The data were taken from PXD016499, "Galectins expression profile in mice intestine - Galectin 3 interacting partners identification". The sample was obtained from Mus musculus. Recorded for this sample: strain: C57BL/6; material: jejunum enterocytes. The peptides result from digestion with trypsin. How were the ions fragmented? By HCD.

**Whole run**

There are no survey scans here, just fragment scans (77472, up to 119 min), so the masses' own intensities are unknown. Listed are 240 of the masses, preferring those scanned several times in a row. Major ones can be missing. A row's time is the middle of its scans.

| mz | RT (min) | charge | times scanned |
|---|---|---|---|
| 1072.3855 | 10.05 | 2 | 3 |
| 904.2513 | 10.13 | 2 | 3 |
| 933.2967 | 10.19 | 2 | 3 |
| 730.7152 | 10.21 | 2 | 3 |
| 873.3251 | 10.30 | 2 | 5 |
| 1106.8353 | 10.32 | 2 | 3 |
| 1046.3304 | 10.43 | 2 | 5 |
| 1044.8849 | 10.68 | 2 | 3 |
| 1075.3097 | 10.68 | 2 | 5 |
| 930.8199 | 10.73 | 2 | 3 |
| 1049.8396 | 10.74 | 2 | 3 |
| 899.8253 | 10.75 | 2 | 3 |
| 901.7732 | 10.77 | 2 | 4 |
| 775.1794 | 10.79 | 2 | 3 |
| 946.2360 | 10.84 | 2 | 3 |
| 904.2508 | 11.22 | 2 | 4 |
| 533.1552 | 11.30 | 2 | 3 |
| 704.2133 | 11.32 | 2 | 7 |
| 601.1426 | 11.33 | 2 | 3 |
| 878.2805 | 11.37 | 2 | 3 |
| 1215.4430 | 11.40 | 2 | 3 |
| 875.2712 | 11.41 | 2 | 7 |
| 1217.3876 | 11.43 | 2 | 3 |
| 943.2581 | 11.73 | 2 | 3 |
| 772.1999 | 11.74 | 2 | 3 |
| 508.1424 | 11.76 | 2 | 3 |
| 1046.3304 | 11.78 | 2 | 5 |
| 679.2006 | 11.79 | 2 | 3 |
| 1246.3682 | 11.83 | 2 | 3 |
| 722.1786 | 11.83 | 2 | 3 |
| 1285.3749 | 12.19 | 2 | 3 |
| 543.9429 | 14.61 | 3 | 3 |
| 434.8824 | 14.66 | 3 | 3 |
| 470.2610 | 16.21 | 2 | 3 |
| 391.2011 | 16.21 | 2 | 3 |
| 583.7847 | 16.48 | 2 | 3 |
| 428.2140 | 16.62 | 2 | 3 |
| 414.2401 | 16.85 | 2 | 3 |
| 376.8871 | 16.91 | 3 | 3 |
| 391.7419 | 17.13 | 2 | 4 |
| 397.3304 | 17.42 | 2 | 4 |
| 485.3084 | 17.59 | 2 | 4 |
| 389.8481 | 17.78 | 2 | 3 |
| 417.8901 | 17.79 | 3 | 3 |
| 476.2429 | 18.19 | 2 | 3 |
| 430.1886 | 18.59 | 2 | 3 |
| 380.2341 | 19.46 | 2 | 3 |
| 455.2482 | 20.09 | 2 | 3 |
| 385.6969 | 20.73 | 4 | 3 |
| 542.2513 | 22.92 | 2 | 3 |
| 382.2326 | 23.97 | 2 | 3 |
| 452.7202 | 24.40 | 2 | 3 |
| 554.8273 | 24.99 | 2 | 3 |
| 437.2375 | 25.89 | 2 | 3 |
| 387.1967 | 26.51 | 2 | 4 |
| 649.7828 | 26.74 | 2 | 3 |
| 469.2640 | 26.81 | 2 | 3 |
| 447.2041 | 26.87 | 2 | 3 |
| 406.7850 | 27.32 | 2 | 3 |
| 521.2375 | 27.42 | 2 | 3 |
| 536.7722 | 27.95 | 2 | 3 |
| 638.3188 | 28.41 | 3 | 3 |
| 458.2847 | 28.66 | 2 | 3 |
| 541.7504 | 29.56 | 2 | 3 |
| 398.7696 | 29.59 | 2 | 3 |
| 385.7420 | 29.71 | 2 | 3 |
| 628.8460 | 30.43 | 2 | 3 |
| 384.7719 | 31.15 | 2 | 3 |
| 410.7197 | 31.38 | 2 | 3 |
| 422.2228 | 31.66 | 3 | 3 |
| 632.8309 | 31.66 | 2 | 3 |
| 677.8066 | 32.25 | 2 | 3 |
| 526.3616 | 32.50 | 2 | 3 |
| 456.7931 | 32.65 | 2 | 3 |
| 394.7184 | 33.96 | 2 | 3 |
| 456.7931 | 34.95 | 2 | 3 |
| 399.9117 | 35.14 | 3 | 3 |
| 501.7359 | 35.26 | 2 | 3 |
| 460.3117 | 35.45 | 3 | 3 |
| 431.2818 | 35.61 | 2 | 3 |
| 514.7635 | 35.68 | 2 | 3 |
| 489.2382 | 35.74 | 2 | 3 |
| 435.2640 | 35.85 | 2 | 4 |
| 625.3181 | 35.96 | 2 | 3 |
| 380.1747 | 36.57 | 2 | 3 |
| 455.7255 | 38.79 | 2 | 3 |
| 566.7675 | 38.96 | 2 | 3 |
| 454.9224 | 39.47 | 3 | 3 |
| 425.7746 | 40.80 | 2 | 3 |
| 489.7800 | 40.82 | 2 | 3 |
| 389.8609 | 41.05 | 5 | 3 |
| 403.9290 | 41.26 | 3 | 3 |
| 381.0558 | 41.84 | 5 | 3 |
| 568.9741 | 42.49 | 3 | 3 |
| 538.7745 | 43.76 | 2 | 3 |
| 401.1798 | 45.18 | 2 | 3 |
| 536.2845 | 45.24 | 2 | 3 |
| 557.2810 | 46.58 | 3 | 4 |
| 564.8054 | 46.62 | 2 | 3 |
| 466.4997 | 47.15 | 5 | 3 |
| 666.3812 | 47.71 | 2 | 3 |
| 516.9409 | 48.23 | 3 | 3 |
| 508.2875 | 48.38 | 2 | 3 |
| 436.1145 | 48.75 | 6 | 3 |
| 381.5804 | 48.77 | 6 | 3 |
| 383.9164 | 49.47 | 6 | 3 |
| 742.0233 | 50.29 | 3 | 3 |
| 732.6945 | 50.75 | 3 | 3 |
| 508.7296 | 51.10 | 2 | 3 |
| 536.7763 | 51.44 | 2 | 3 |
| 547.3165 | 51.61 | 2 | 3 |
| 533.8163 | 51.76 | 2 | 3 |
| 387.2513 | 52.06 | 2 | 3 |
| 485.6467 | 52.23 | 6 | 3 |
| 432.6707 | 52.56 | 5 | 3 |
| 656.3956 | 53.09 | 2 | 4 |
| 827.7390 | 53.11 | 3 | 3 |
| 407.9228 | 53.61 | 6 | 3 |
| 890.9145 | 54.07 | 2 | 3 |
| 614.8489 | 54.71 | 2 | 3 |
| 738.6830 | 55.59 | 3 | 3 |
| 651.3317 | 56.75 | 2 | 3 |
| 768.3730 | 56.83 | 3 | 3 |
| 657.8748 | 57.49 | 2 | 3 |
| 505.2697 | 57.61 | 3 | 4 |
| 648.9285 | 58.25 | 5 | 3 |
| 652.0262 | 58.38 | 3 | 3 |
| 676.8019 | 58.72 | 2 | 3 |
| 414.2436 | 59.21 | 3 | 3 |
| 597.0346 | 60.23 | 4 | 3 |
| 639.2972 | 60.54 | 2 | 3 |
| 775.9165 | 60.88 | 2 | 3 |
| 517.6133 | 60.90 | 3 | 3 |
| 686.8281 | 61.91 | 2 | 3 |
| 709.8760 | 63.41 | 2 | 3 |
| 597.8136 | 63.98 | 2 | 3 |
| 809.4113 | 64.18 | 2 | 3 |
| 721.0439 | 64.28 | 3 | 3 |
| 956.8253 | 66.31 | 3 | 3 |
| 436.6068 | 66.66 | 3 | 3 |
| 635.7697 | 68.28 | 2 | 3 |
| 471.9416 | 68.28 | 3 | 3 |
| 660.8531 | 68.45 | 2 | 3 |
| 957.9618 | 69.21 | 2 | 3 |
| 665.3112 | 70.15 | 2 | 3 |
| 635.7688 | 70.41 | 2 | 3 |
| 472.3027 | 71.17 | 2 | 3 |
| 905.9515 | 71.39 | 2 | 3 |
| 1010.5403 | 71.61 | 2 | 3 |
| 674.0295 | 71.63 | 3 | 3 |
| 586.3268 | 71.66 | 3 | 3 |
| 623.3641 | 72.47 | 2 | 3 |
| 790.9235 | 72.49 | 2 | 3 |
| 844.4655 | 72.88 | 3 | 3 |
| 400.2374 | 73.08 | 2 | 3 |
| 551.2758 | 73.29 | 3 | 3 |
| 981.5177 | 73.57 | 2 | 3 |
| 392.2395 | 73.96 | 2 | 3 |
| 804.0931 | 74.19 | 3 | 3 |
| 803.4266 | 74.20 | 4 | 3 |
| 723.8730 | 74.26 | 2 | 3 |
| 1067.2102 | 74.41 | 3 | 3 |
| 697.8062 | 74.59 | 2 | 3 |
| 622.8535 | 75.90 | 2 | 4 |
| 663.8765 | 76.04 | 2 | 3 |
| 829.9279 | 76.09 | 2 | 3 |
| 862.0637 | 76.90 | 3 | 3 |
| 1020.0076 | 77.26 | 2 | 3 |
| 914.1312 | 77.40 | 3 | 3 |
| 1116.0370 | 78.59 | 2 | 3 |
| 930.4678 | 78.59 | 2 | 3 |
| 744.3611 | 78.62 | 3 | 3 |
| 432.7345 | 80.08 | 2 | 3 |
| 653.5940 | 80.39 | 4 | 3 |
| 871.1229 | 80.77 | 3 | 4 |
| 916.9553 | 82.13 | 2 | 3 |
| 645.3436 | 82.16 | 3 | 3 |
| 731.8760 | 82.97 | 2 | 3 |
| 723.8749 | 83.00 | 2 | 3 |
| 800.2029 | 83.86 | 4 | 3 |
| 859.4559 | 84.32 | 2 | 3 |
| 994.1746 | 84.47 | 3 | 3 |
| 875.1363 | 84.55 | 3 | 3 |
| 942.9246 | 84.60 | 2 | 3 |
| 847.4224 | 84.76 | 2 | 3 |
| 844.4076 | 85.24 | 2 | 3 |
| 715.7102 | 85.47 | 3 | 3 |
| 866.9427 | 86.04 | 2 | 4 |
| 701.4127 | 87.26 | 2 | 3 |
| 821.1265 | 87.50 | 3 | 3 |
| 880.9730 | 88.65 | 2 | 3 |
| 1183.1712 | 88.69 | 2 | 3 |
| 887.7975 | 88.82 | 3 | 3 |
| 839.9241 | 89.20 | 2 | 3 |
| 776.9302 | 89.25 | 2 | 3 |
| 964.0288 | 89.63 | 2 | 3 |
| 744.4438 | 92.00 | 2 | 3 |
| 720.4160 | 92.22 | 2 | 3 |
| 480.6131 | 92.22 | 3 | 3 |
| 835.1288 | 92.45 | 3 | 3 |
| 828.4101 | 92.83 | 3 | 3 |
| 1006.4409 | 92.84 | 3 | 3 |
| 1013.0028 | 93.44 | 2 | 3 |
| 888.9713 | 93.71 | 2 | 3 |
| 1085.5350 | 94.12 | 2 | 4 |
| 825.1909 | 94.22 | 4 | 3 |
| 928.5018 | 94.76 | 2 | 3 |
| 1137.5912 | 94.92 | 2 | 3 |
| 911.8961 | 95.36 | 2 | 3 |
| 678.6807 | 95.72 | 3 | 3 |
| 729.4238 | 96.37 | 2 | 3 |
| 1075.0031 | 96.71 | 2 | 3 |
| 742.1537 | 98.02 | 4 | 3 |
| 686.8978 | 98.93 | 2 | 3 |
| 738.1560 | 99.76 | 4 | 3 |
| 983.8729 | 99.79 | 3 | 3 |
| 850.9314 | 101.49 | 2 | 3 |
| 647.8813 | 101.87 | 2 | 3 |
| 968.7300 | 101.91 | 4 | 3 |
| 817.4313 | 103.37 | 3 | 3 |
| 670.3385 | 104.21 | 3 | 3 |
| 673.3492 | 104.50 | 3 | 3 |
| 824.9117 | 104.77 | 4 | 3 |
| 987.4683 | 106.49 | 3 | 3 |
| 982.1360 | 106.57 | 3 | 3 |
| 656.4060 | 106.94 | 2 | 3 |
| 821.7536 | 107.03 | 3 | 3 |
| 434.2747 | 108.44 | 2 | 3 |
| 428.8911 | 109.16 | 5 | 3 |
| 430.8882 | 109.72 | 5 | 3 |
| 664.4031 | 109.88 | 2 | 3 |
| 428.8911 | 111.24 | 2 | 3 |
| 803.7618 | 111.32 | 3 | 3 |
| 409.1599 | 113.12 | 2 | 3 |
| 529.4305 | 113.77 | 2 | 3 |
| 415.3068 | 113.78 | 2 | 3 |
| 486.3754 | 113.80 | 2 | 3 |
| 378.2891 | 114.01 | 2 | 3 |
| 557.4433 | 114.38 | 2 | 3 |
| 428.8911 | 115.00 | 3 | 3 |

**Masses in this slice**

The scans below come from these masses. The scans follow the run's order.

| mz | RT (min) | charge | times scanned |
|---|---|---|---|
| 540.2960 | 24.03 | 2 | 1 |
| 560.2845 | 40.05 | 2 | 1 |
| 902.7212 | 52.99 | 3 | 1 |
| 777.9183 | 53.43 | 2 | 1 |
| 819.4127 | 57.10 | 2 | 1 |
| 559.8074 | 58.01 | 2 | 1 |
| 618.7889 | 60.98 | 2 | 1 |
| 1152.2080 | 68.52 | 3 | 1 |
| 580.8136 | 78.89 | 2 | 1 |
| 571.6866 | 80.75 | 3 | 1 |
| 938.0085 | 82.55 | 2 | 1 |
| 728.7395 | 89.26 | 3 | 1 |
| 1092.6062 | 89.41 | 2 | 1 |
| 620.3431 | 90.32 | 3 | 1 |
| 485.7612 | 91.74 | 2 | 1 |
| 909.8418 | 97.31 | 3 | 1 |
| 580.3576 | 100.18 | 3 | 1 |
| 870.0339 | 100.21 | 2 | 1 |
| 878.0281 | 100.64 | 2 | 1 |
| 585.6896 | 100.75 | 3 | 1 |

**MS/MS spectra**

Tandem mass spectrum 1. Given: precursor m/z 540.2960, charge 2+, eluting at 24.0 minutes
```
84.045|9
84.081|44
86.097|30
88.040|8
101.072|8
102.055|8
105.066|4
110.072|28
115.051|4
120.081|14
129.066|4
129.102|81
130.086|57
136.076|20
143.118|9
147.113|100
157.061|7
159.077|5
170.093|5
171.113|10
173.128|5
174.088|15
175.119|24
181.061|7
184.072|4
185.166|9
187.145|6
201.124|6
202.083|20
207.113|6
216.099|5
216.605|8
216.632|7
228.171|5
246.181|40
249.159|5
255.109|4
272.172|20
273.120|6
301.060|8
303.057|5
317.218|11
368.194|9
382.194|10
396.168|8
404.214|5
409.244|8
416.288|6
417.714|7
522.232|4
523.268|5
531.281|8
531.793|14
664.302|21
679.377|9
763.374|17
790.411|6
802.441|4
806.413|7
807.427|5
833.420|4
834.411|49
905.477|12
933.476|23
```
Peptide: SQRYEVAVK
How sure: 99%
Assignments: 147.113 = y1; 246.181 = y2; 317.218 = y3; 416.288 = y4; 216.099 = b2; 664.302 = b5; 763.374 = b6; 382.194 = b6^2; 834.411 = b7; 417.714 = b7^2; 933.476 = b8; 129.102 = y1-H2O; 130.086 = y1-NH3; 228.171 = y2-H2O; 806.413 = a7; 143.118 = internal VA-CO; 171.113 = internal VA; 84.045 = imm. E-H2O; 84.081 = imm. K-NH3; 101.072 = imm. Q; 102.055 = imm. E; 136.076 = imm. Y

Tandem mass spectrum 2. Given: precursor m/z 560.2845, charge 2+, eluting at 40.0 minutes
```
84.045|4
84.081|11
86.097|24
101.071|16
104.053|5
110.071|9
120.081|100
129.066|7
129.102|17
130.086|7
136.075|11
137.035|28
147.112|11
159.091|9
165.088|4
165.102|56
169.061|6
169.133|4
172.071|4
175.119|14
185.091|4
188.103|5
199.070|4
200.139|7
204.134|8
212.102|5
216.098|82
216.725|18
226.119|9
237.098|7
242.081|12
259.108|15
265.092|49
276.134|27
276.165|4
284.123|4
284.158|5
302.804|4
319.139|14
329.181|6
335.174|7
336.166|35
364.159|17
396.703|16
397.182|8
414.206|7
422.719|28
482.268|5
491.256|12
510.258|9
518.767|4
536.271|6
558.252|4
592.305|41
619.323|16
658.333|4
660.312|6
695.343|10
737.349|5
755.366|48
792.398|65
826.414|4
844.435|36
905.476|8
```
Peptide: FQPQGNIMGK
How sure: 99%
Assignments: 147.112 = y1; 204.134 = y2; 335.174 = y3; 619.323 = y6; 844.435 = y8; 422.719 = y8^2; 276.134 = b2; 129.102 = y1-H2O; 130.086 = y1-NH3; 414.206 = y8-NH3^2; 259.108 = b2-NH3; 397.182 = internal PQGN; 84.045 = imm. Q-NH3; 84.081 = imm. K-NH3; 86.097 = imm. L/I; 101.071 = imm. Q; 104.053 = imm. M; 120.081 = imm. F

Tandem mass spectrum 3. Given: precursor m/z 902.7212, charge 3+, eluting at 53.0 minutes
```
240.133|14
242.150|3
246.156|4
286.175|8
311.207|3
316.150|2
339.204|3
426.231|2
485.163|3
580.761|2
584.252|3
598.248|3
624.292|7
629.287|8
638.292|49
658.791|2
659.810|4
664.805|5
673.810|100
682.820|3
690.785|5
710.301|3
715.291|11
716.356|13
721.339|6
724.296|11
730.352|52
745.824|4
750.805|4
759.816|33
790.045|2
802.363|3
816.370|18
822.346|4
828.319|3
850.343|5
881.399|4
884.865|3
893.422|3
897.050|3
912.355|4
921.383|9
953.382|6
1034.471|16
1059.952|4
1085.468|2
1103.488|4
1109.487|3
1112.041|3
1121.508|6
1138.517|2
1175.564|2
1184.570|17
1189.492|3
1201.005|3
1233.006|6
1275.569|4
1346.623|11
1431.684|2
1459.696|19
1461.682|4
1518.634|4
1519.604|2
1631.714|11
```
Peptide: GAISC[+57.0215]VNVHIC[+57.0215]DSPFHC[+57.0215]TM[+15.9949]EEAR
How sure: 90%
Assignments: 246.156 = y2; 912.355 = y7; 690.785 = y11^2; 828.319 = y13^2; 884.865 = y14^2; 953.382 = y15^2; 1059.952 = y17^2; 1109.487 = y18^2; 1189.492 = y19^2; 1233.006 = y20^2; 822.346 = y20^3; 242.150 = b3; 658.791 = y11-CH4SO^2; 921.383 = y15-CH4SO^2; 1201.005 = y20-CH4SO^2; 897.050 = precursor-NH3^3

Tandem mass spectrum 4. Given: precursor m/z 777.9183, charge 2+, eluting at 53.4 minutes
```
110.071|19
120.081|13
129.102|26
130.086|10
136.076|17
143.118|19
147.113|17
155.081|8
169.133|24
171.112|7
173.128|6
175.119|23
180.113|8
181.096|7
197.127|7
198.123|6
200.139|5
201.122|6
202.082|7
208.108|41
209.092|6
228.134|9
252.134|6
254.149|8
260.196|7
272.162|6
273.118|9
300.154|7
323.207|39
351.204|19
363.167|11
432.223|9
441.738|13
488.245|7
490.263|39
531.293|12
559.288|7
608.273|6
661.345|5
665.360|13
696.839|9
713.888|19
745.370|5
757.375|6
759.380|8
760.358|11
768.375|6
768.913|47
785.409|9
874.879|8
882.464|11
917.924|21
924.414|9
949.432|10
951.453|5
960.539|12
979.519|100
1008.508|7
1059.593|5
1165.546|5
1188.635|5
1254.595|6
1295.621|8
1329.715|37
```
Peptide: QPPGPVPPPSLPSER
How sure: 99%
Assignments: 175.119 = y1; 488.245 = y4; 785.409 = y7; 882.464 = y8; 441.738 = y8^2; 979.519 = y9; 490.263 = y9^2; 1329.715 = y13; 665.360 = y13^2; 713.888 = y14^2; 208.108 = b2-H2O; 209.092 = b2-NH3; 363.167 = b4-NH3; 559.288 = b6-NH3; 198.123 = a2; 768.913 = precursor-H2O^2; 155.081 = internal PG; 169.133 = internal PV-CO; 173.128 = internal SL-CO; 197.127 = internal PV; 201.122 = internal SL; 252.134 = internal PPG; 254.149 = internal GPV; 351.204 = internal PGPV

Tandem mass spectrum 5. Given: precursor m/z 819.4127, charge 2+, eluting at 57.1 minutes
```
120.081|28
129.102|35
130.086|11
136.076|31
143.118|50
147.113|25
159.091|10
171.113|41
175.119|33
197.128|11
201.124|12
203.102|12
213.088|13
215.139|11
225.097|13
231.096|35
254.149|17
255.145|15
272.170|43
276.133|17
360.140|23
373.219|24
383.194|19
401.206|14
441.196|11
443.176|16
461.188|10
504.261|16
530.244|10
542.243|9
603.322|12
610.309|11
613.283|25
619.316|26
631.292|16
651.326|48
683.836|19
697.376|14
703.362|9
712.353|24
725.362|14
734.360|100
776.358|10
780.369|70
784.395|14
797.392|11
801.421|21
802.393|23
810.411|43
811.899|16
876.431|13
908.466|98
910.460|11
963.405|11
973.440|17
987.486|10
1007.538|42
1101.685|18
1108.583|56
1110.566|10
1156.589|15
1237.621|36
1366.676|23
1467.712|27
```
Peptide: AVTEETVKEFMTPR
How sure: 99%
Assignments: 175.119 = y1; 272.170 = y2; 373.219 = y3; 504.261 = y4; 651.326 = y5; 780.369 = y6; 908.466 = y7; 1007.538 = y8; 1108.583 = y9; 1237.621 = y10; 619.316 = y10^2; 1467.712 = y12; 734.360 = y12^2; 171.113 = b2; 401.206 = b4; 530.244 = b5; 631.292 = b6; 987.486 = b9; 683.836 = b12^2; 255.145 = y2-NH3; 610.309 = y10-H2O^2; 725.362 = y12-H2O^2; 254.149 = b3-H2O; 383.194 = b4-H2O; 613.283 = b6-H2O; 712.353 = b7-H2O; 143.118 = a2; 810.411 = precursor-H2O^2; 201.124 = internal VT; 203.102 = internal TE-CO; 213.088 = internal TE-H2O; 231.096 = internal TE; 360.140 = internal TEE; 461.188 = internal TEET; 120.081 = imm. F

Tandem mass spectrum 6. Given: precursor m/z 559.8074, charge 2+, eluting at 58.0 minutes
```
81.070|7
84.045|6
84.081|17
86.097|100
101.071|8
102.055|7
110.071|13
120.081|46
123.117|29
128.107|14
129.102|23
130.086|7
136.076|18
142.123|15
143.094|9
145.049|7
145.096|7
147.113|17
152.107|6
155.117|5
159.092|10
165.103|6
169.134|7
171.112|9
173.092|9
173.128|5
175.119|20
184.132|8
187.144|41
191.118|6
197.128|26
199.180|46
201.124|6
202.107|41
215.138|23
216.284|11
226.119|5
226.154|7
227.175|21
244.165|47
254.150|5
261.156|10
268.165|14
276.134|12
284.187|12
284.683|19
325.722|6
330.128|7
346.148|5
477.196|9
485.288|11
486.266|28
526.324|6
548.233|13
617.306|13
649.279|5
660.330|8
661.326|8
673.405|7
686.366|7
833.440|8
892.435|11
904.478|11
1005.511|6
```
Peptide: LTAFEEAIPK
How sure: 99%
Assignments: 147.113 = y1; 244.165 = y2; 686.366 = y6; 833.440 = y7; 904.478 = y8; 215.138 = b2; 129.102 = y1-H2O; 130.086 = y1-NH3; 226.154 = y2-H2O; 197.128 = b2-H2O; 268.165 = b3-H2O; 187.144 = a2; 330.128 = internal EEA; 477.196 = internal AFEE; 84.045 = imm. E-H2O; 84.081 = imm. K-NH3; 86.097 = imm. L/I; 102.055 = imm. E; 120.081 = imm. F

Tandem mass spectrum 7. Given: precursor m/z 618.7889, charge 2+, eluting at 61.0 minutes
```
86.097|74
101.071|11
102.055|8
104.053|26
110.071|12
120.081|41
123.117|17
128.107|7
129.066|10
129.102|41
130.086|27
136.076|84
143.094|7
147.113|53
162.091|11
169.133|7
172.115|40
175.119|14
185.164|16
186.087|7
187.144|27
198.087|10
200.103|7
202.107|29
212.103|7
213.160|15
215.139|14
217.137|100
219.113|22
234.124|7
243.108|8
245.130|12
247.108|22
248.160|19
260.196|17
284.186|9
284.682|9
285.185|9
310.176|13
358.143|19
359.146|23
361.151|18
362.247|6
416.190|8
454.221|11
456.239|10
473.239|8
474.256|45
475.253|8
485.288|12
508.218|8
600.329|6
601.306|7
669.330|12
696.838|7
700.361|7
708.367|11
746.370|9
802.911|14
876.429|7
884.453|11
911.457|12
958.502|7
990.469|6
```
Peptide: [+26.0157]-YGNFQQYYK
How sure: 85%
Competing matches: something unlisted (prob. 15%)
Assignments: 147.113 = y1; 310.176 = y2; 473.239 = y3; 876.429 = y6; 990.469 = y7; 247.108 = b2; 361.151 = b3; 508.218 = b4; 129.102 = y1-H2O; 130.086 = y1-NH3; 162.091 = a1; 219.113 = a2; 101.071 = imm. Q; 120.081 = imm. F; 136.076 = imm. Y

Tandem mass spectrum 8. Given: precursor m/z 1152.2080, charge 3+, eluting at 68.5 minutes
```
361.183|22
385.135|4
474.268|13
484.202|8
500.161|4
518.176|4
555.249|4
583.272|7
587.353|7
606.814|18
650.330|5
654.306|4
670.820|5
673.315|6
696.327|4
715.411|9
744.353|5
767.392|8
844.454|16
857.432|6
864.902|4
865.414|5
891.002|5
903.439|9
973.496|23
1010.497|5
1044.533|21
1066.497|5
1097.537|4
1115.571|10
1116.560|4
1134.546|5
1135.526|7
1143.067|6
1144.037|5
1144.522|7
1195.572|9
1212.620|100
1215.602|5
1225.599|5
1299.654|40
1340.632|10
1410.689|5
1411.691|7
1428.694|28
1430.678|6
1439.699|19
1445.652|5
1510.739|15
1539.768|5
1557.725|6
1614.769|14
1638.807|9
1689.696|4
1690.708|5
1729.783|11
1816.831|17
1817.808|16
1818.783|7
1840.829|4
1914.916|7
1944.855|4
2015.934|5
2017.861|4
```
Peptide: VDGPDVALKDSDQVAQSDGEESPAAEEQLLGER
How sure: 99%
Assignments: 361.183 = y3; 474.268 = y4; 587.353 = y5; 715.411 = y6; 844.454 = y7; 973.496 = y8; 1044.533 = y9; 1115.571 = y10; 1212.620 = y11; 606.814 = y11^2; 1299.654 = y12; 650.330 = y12^2; 1428.694 = y13; 1557.725 = y14; 1614.769 = y15; 1729.783 = y16; 1816.831 = y17; 1944.855 = y18; 2015.934 = y19; 484.202 = b5; 583.272 = b6; 654.306 = b7; 767.392 = b8; 1097.537 = b11; 1340.632 = b13; 670.820 = b13^2; 1439.699 = b14; 1510.739 = b15; 1638.807 = b16; 1840.829 = b18; 1410.689 = y13-H2O; 385.135 = internal DGPD; 1411.691 = y13-H2O isotope

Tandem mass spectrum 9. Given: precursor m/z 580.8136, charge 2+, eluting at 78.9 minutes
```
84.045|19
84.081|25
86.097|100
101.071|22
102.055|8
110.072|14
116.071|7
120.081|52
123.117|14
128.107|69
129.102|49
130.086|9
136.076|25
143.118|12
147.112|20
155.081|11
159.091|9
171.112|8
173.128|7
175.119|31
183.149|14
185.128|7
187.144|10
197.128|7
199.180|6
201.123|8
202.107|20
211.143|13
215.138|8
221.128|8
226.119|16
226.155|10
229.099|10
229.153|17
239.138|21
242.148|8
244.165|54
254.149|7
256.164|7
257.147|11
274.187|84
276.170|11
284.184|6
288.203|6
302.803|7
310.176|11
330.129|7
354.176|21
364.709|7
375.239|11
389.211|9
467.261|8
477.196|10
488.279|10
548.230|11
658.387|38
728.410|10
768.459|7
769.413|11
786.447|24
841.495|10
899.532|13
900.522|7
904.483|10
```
Peptide: [+42.0106]-LTAFEEAIPK
How sure: 35%
Competing matches: something unlisted (prob. 65%)
Assignments: 147.112 = y1; 244.165 = y2; 904.483 = y8; 257.147 = b2; 129.102 = y1-H2O; 130.086 = y1-NH3; 226.155 = y2-H2O; 239.138 = b2-H2O; 310.176 = b3-H2O; 128.107 = a1; 229.153 = a2; 330.129 = internal EEA; 477.196 = internal AFEE; 84.045 = imm. E-H2O; 84.081 = imm. K-NH3; 86.097 = imm. L/I; 102.055 = imm. E; 120.081 = imm. F

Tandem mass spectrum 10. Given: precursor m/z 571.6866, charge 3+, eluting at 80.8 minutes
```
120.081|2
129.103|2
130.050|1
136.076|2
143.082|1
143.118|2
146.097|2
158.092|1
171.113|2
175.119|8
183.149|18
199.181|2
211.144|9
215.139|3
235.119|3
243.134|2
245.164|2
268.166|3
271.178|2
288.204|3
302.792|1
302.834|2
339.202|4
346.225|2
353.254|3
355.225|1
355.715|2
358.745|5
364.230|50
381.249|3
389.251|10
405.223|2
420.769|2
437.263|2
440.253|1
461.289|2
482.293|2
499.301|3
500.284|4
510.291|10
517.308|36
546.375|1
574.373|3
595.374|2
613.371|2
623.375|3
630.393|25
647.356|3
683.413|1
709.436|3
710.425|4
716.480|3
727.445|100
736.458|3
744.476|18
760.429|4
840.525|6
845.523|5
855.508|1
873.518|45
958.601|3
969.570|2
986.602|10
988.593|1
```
Peptide: LLHPLGIELPLQTLR
How sure: 99%
Assignments: 175.119 = y1; 288.204 = y2; 389.251 = y3; 517.308 = y4; 630.393 = y5; 727.445 = y6; 840.525 = y7; 420.769 = y7^2; 969.570 = y8; 364.230 = b3; 461.289 = b4; 574.373 = b5; 744.476 = b7; 873.518 = b8; 437.263 = b8^2; 986.602 = b9; 158.092 = y1-NH3; 271.178 = y2-NH3; 499.301 = y4-H2O; 500.284 = y4-NH3; 709.436 = y6-H2O; 710.425 = y6-NH3; 355.225 = y6-H2O^2; 355.715 = y6-NH3^2; 346.225 = b3-H2O; 855.508 = b8-H2O; 199.181 = a2; 546.375 = a5; 716.480 = a7; 845.523 = a8; 958.601 = a9; 143.118 = internal LG-CO; 171.113 = internal LG; 183.149 = internal PL-CO; 211.144 = internal PL; 215.139 = internal TL; 235.119 = internal HP; 243.134 = internal IE; 268.166 = internal PLG; 339.202 = internal PLQ; 381.249 = internal PLGI; 405.223 = internal HPLG; 440.253 = internal PLQT; 510.291 = internal PLGIE; 623.375 = internal PLGIEL

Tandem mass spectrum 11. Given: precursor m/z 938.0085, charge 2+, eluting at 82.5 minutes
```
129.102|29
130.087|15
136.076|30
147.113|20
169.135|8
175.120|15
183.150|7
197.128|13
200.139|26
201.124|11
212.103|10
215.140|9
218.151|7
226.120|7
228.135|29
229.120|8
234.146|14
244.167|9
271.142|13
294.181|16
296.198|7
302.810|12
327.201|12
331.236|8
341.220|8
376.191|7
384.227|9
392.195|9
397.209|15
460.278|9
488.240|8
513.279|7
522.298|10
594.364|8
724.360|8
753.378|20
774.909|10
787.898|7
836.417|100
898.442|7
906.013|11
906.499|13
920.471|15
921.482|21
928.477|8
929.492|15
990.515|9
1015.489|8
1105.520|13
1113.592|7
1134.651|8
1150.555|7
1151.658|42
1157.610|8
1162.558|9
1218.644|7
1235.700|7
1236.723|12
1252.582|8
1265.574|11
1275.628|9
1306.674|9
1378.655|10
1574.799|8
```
Peptide: NLVNKEVMQM[+15.9949]LVELAK
How sure: 70%
Competing matches: NLVNKEVM[+15.9949]QMLVELAK (prob. 30%)
The peaks do not settle the modification site.
Assignments, assuming the first: 147.113 = y1; 218.151 = y2; 331.236 = y3; 460.278 = y4; 1306.674 = y11; 774.909 = y13^2; 228.135 = b2; 327.201 = b3; 129.102 = y1-H2O; 130.087 = y1-NH3; 201.124 = y2-NH3; 200.139 = a2; 906.013 = precursor-CH4SO^2; 929.492 = precursor-NH3^2

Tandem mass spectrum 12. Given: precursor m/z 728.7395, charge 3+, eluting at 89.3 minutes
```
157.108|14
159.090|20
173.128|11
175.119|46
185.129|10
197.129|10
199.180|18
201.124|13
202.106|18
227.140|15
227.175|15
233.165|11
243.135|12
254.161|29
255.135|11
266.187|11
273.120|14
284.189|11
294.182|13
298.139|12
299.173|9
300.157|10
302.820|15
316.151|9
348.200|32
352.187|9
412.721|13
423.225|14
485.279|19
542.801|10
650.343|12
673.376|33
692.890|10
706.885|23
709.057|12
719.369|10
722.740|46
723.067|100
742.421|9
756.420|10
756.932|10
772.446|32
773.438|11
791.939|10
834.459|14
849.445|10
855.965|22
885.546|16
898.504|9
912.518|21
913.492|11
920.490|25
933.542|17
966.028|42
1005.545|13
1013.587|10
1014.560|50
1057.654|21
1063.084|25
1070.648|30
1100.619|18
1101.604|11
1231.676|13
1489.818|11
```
Peptide: RPGLRDELFSQLVAQLWR
How sure: 99%
Assignments: 175.119 = y1; 673.376 = y5; 772.446 = y6; 1013.587 = y8; 1100.619 = y9; 1489.818 = y12; 966.028 = y16^2; 1014.560 = y17^2; 254.161 = b2; 348.200 = b6^2; 412.721 = b7^2; 542.801 = b9^2; 650.343 = b11^2; 706.885 = b12^2; 756.420 = b13^2; 791.939 = b14^2; 855.965 = b15^2; 912.518 = b16^2; 1005.545 = b17^2; 157.108 = y1-H2O; 920.490 = b8-NH3; 722.740 = precursor-H2O^3; 723.067 = precursor-NH3^3; 243.135 = internal EL; 299.173 = internal VAQ; 159.090 = imm. W

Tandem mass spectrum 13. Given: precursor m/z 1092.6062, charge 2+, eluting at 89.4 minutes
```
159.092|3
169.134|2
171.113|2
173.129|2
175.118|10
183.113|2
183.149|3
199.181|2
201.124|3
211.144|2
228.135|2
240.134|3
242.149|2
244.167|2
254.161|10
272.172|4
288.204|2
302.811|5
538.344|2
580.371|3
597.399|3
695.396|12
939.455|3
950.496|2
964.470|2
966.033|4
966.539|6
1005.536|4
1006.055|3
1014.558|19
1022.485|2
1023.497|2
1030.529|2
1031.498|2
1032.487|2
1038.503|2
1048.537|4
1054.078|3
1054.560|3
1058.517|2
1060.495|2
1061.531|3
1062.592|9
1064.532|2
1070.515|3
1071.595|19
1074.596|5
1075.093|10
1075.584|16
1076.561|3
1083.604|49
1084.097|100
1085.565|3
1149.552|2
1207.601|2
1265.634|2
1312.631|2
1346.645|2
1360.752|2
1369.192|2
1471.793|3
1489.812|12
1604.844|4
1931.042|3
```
The same neutral mass as scan 12, in a different charge state and at about the same time. Recurring here: that scan's b2, b17^2, y1, y12, y16^2 and y17^2.
Peptide: RPGLRDELFSQLVAQLWR
How sure: 90%
Assignments: 175.118 = y1; 1360.752 = y11; 1489.812 = y12; 1604.844 = y13; 1931.042 = y16; 966.033 = y16^2; 1014.558 = y17^2; 254.161 = b2; 580.371 = b5; 695.396 = b6; 1005.536 = b17^2; 1471.793 = y12-H2O; 1006.055 = y17-NH3^2; 1083.604 = precursor-H2O^2; 1084.097 = precursor-NH3^2; 171.113 = internal GL; 242.149 = internal QL; 159.092 = imm. W; 966.539 = y16^2 isotope

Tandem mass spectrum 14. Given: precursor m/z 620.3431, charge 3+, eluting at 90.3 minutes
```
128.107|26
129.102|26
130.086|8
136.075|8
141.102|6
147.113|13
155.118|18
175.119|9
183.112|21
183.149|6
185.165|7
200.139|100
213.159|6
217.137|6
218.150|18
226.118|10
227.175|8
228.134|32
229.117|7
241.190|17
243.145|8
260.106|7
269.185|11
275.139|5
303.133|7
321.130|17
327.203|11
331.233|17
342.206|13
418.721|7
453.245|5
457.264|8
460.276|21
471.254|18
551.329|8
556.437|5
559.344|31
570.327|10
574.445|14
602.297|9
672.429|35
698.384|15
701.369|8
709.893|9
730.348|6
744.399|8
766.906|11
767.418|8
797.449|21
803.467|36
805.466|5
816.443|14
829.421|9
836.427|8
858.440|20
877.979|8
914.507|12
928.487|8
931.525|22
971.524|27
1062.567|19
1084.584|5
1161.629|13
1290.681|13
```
Peptide: NLVNKEVMQMLVELAK
How sure: 99%
Assignments: 147.113 = y1; 218.150 = y2; 331.233 = y3; 460.276 = y4; 559.344 = y5; 672.429 = y6; 803.467 = y7; 931.525 = y8; 1062.567 = y9; 1161.629 = y10; 1290.681 = y11; 709.893 = y12^2; 766.906 = y13^2; 816.443 = y14^2; 228.134 = b2; 327.203 = b3; 698.384 = b6; 797.449 = b7; 928.487 = b8; 129.102 = y1-H2O; 130.086 = y1-NH3; 914.507 = y8-NH3; 457.264 = y8-H2O^2; 701.369 = y12-NH3^2; 551.329 = b5-H2O; 200.139 = a2; 185.165 = internal LV-CO; 213.159 = internal LV; 229.117 = internal EV; 243.145 = internal NK; 260.106 = internal MQ; 471.254 = internal VNKE

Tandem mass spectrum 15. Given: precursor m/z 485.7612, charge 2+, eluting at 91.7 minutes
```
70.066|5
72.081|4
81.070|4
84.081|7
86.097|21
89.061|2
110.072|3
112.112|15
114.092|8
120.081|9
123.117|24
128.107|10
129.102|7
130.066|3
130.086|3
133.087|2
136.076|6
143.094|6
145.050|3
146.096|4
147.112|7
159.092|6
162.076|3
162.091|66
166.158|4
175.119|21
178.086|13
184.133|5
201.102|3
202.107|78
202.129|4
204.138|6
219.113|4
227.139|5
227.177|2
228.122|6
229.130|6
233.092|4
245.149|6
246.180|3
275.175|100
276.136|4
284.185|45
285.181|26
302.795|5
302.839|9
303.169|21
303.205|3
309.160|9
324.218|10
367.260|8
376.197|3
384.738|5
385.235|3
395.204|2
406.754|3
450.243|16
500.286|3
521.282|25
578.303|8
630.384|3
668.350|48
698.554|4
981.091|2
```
Peptide: [+26.0157]-LYFAGFAR
How sure: 85%
Competing matches: something unlisted (prob. 15%)
Assignments: 175.119 = y1; 668.350 = y6; 303.169 = b2; 450.243 = b3; 521.282 = b4; 578.303 = b5; 229.130 = y2-NH3; 376.197 = y3-NH3; 112.112 = a1; 275.175 = a2; 276.136 = internal FAG; 86.097 = imm. L/I; 120.081 = imm. F; 136.076 = imm. Y

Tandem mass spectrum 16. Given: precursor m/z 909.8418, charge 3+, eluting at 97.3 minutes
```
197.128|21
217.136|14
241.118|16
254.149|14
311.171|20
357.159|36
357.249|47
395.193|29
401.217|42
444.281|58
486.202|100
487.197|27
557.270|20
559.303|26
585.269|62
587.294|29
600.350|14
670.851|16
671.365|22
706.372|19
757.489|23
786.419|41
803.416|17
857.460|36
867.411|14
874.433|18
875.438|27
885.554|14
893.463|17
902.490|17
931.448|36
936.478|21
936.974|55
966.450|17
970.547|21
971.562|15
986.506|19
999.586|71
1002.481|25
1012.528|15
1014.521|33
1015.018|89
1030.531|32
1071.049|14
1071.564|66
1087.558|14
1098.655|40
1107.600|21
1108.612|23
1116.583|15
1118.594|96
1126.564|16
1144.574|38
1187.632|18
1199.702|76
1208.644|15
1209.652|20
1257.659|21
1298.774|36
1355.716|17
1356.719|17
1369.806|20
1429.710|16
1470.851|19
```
Peptide: TGVGLGGFGGAGVGGITAVTVNQSLLSPLK
How sure: 99%
Assignments: 357.249 = y3; 444.281 = y4; 757.489 = y7; 885.554 = y8; 999.586 = y9; 1098.655 = y10; 1199.702 = y11; 600.350 = y11^2; 1298.774 = y12; 1369.806 = y13; 1470.851 = y14; 803.416 = b10; 874.433 = b11; 931.448 = b12; 1030.531 = b13; 1087.558 = b14; 1144.574 = b15; 1257.659 = b16; 1012.528 = b13-H2O; 1126.564 = b15-H2O; 1116.583 = a15

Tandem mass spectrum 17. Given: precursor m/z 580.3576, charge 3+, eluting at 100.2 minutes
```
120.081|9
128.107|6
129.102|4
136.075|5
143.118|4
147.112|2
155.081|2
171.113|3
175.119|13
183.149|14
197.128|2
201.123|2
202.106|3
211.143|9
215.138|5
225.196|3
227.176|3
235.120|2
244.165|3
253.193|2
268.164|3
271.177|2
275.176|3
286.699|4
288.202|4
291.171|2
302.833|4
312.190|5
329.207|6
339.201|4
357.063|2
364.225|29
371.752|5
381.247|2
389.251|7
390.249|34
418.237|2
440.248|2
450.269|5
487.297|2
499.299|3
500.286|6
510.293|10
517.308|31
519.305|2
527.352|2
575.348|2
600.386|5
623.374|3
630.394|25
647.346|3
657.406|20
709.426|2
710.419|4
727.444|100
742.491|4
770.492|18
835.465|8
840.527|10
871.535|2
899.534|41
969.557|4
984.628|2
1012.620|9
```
Compared with scan 10, this peptide measures about 26.01 Da heavier. The peaks in common include scan 10's y1, y2, y3, y4, y5, y6 and y7. Moved by the same mass: that scan's b3 to 390.249, b4 to 487.297, b5 to 600.386, b7 to 770.492, b8 to 899.534.
Peptide: [+26.0157]-LLHPLGIELPLQTLR
How sure: 80%
Competing matches: something unlisted (prob. 20%)
Assignments: 175.119 = y1; 288.202 = y2; 389.251 = y3; 517.308 = y4; 630.394 = y5; 727.444 = y6; 364.225 = y6^2; 840.527 = y7; 253.193 = b2; 390.249 = b3; 487.297 = b4; 600.386 = b5; 657.406 = b6; 329.207 = b6^2; 770.492 = b7; 899.534 = b8; 450.269 = b8^2; 1012.620 = b9; 271.177 = y2-NH3; 499.299 = y4-H2O; 500.286 = y4-NH3; 710.419 = y6-NH3; 225.196 = a2; 742.491 = a7; 871.535 = a8; 984.628 = a9; 143.118 = internal LG-CO; 171.113 = internal LG; 183.149 = internal PL-CO; 197.128 = internal TL-H2O; 211.143 = internal PL; 215.138 = internal TL; 235.120 = internal HP; 268.164 = internal PLG; 339.201 = internal PLQ; 381.247 = internal PLGI; 440.248 = internal PLQT; 510.293 = internal PLGIE; 623.374 = internal PLGIEL

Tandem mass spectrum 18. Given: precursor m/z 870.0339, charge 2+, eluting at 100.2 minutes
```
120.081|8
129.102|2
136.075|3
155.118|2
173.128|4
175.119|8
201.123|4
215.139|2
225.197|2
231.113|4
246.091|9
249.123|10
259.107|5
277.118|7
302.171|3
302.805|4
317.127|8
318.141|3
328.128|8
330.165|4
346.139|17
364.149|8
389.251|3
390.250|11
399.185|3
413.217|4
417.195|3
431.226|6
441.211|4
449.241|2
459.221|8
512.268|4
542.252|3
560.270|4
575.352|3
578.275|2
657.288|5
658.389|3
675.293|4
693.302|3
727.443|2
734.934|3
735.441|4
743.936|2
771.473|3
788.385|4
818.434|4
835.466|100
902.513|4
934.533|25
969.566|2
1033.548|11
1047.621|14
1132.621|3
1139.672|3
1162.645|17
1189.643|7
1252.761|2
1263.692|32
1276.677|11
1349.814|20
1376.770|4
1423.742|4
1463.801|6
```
Peptide: [+26.0157]-LLHPLGIELPLQTLR
How sure: 35%
Competing matches: something unlisted (prob. 65%)
Assignments: 175.119 = y1; 389.251 = y3; 727.443 = y6; 969.566 = y8; 1139.672 = y10; 1252.761 = y11; 1349.814 = y12; 743.936 = y13^2; 390.250 = b3; 734.934 = y13-H2O^2; 225.197 = a2; 735.441 = y13-H2O^2 isotope

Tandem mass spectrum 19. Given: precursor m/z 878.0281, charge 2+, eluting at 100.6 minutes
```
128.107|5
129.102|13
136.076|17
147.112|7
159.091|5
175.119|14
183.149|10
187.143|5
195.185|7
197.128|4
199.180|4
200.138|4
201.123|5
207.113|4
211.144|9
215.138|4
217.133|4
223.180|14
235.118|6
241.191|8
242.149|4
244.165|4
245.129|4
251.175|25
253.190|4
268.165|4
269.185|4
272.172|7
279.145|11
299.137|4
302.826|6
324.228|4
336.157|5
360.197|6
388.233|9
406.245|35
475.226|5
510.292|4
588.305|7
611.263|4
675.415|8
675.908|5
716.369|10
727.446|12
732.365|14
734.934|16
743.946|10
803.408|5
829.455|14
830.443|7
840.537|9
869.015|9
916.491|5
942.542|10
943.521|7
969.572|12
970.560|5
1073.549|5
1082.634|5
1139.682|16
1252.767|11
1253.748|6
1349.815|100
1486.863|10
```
Relative to scan 10, this peptide measures about 42.00 Da heavier. Shared peaks include scan 10's y1, y6, y7 and y8.
Peptide: [+42.0106]-LLHPLGIELPLQTLR
How sure: 80%
Competing matches: something unlisted (prob. 20%)
Assignments: 175.119 = y1; 727.446 = y6; 840.537 = y7; 969.572 = y8; 1139.682 = y10; 1252.767 = y11; 1349.815 = y12; 675.415 = y12^2; 1486.863 = y13; 743.946 = y13^2; 269.185 = b2; 406.245 = b3; 734.934 = y13-H2O^2; 251.175 = b2-H2O; 388.233 = b3-H2O; 128.107 = a1; 241.191 = a2; 869.015 = precursor-H2O^2; 183.149 = internal PL-CO; 187.143 = internal TL-CO; 197.128 = internal TL-H2O; 211.144 = internal PL; 215.138 = internal TL; 235.118 = internal HP; 242.149 = internal LQ; 268.165 = internal PLG; 324.228 = internal LPL; 510.292 = internal PLGIE

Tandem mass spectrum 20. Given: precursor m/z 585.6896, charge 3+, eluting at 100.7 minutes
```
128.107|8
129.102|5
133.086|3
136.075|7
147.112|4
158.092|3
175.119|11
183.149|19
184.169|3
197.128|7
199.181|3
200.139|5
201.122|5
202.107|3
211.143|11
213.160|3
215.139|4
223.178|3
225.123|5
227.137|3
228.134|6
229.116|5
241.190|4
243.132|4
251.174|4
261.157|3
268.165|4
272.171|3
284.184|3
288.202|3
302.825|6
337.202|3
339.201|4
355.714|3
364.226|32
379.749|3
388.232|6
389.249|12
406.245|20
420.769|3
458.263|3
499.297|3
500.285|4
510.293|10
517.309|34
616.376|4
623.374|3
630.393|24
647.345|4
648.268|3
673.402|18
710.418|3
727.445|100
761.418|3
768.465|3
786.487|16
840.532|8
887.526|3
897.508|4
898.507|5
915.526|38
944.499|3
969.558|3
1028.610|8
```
Compared with scan 10, the neutral mass is about 42.01 Da heavier. The peaks in common include that scan's y1, y2, y3, y4, y5, y6, y7 and y7^2. Shifted by that mass, divided by the ion's charge: that scan's b3 to 406.245, b5 to 616.376, b7 to 786.487, b8 to 915.526, b8^2 to 458.263.
Peptide: [+42.0106]-LLHPLGIELPLQTLR
How sure: 75%
Competing matches: something unlisted (prob. 25%)
Assignments: 175.119 = y1; 288.202 = y2; 389.249 = y3; 517.309 = y4; 630.393 = y5; 727.445 = y6; 364.226 = y6^2; 840.532 = y7; 420.769 = y7^2; 406.245 = b3; 616.376 = b5; 673.402 = b6; 337.202 = b6^2; 786.487 = b7; 915.526 = b8; 458.263 = b8^2; 1028.610 = b9; 158.092 = y1-NH3; 499.297 = y4-H2O; 500.285 = y4-NH3; 710.418 = y6-NH3; 355.714 = y6-NH3^2; 251.174 = b2-H2O; 388.232 = b3-H2O; 897.508 = b8-H2O; 128.107 = a1; 241.190 = a2; 183.149 = internal PL-CO; 197.128 = internal TL-H2O; 211.143 = internal PL; 215.139 = internal TL; 225.123 = internal IE-H2O; 243.132 = internal IE; 268.165 = internal PLG; 339.201 = internal PLQ; 510.293 = internal PLGIE; 623.374 = internal PLGIEL; 898.507 = b8-H2O isotope

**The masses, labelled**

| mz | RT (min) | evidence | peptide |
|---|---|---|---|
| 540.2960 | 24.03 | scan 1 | SQRYEVAVK |
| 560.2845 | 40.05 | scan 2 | FQPQGNIMGK |
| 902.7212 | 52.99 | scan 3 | GAISC[+57.0215]VNVHIC[+57.0215]DSPFHC[+57.0215]TM[+15.9949]EEAR |
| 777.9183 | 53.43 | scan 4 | QPPGPVPPPSLPSER |
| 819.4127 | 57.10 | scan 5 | AVTEETVKEFMTPR |
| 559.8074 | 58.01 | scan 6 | LTAFEEAIPK |
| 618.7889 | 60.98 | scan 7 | [+26.0157]-YGNFQQYYK |
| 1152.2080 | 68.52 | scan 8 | VDGPDVALKDSDQVAQSDGEESPAAEEQLLGER |
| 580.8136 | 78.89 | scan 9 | [+42.0106]-LTAFEEAIPK (only a guess) |
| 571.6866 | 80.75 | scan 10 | LLHPLGIELPLQTLR |
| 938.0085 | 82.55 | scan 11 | NLVNKEVMQM[+15.9949]LVELAK (site uncertain) |
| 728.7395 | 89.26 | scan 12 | RPGLRDELFSQLVAQLWR |
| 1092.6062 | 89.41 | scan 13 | RPGLRDELFSQLVAQLWR |
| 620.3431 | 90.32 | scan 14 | NLVNKEVMQMLVELAK |
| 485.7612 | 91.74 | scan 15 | [+26.0157]-LYFAGFAR |
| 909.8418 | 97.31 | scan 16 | TGVGLGGFGGAGVGGITAVTVNQSLLSPLK |
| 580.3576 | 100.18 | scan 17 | [+26.0157]-LLHPLGIELPLQTLR (uncertain) |
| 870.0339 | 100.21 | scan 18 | [+26.0157]-LLHPLGIELPLQTLR (only a guess) |
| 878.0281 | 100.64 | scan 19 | [+42.0106]-LLHPLGIELPLQTLR (uncertain) |
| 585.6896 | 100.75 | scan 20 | [+42.0106]-LLHPLGIELPLQTLR (uncertain) |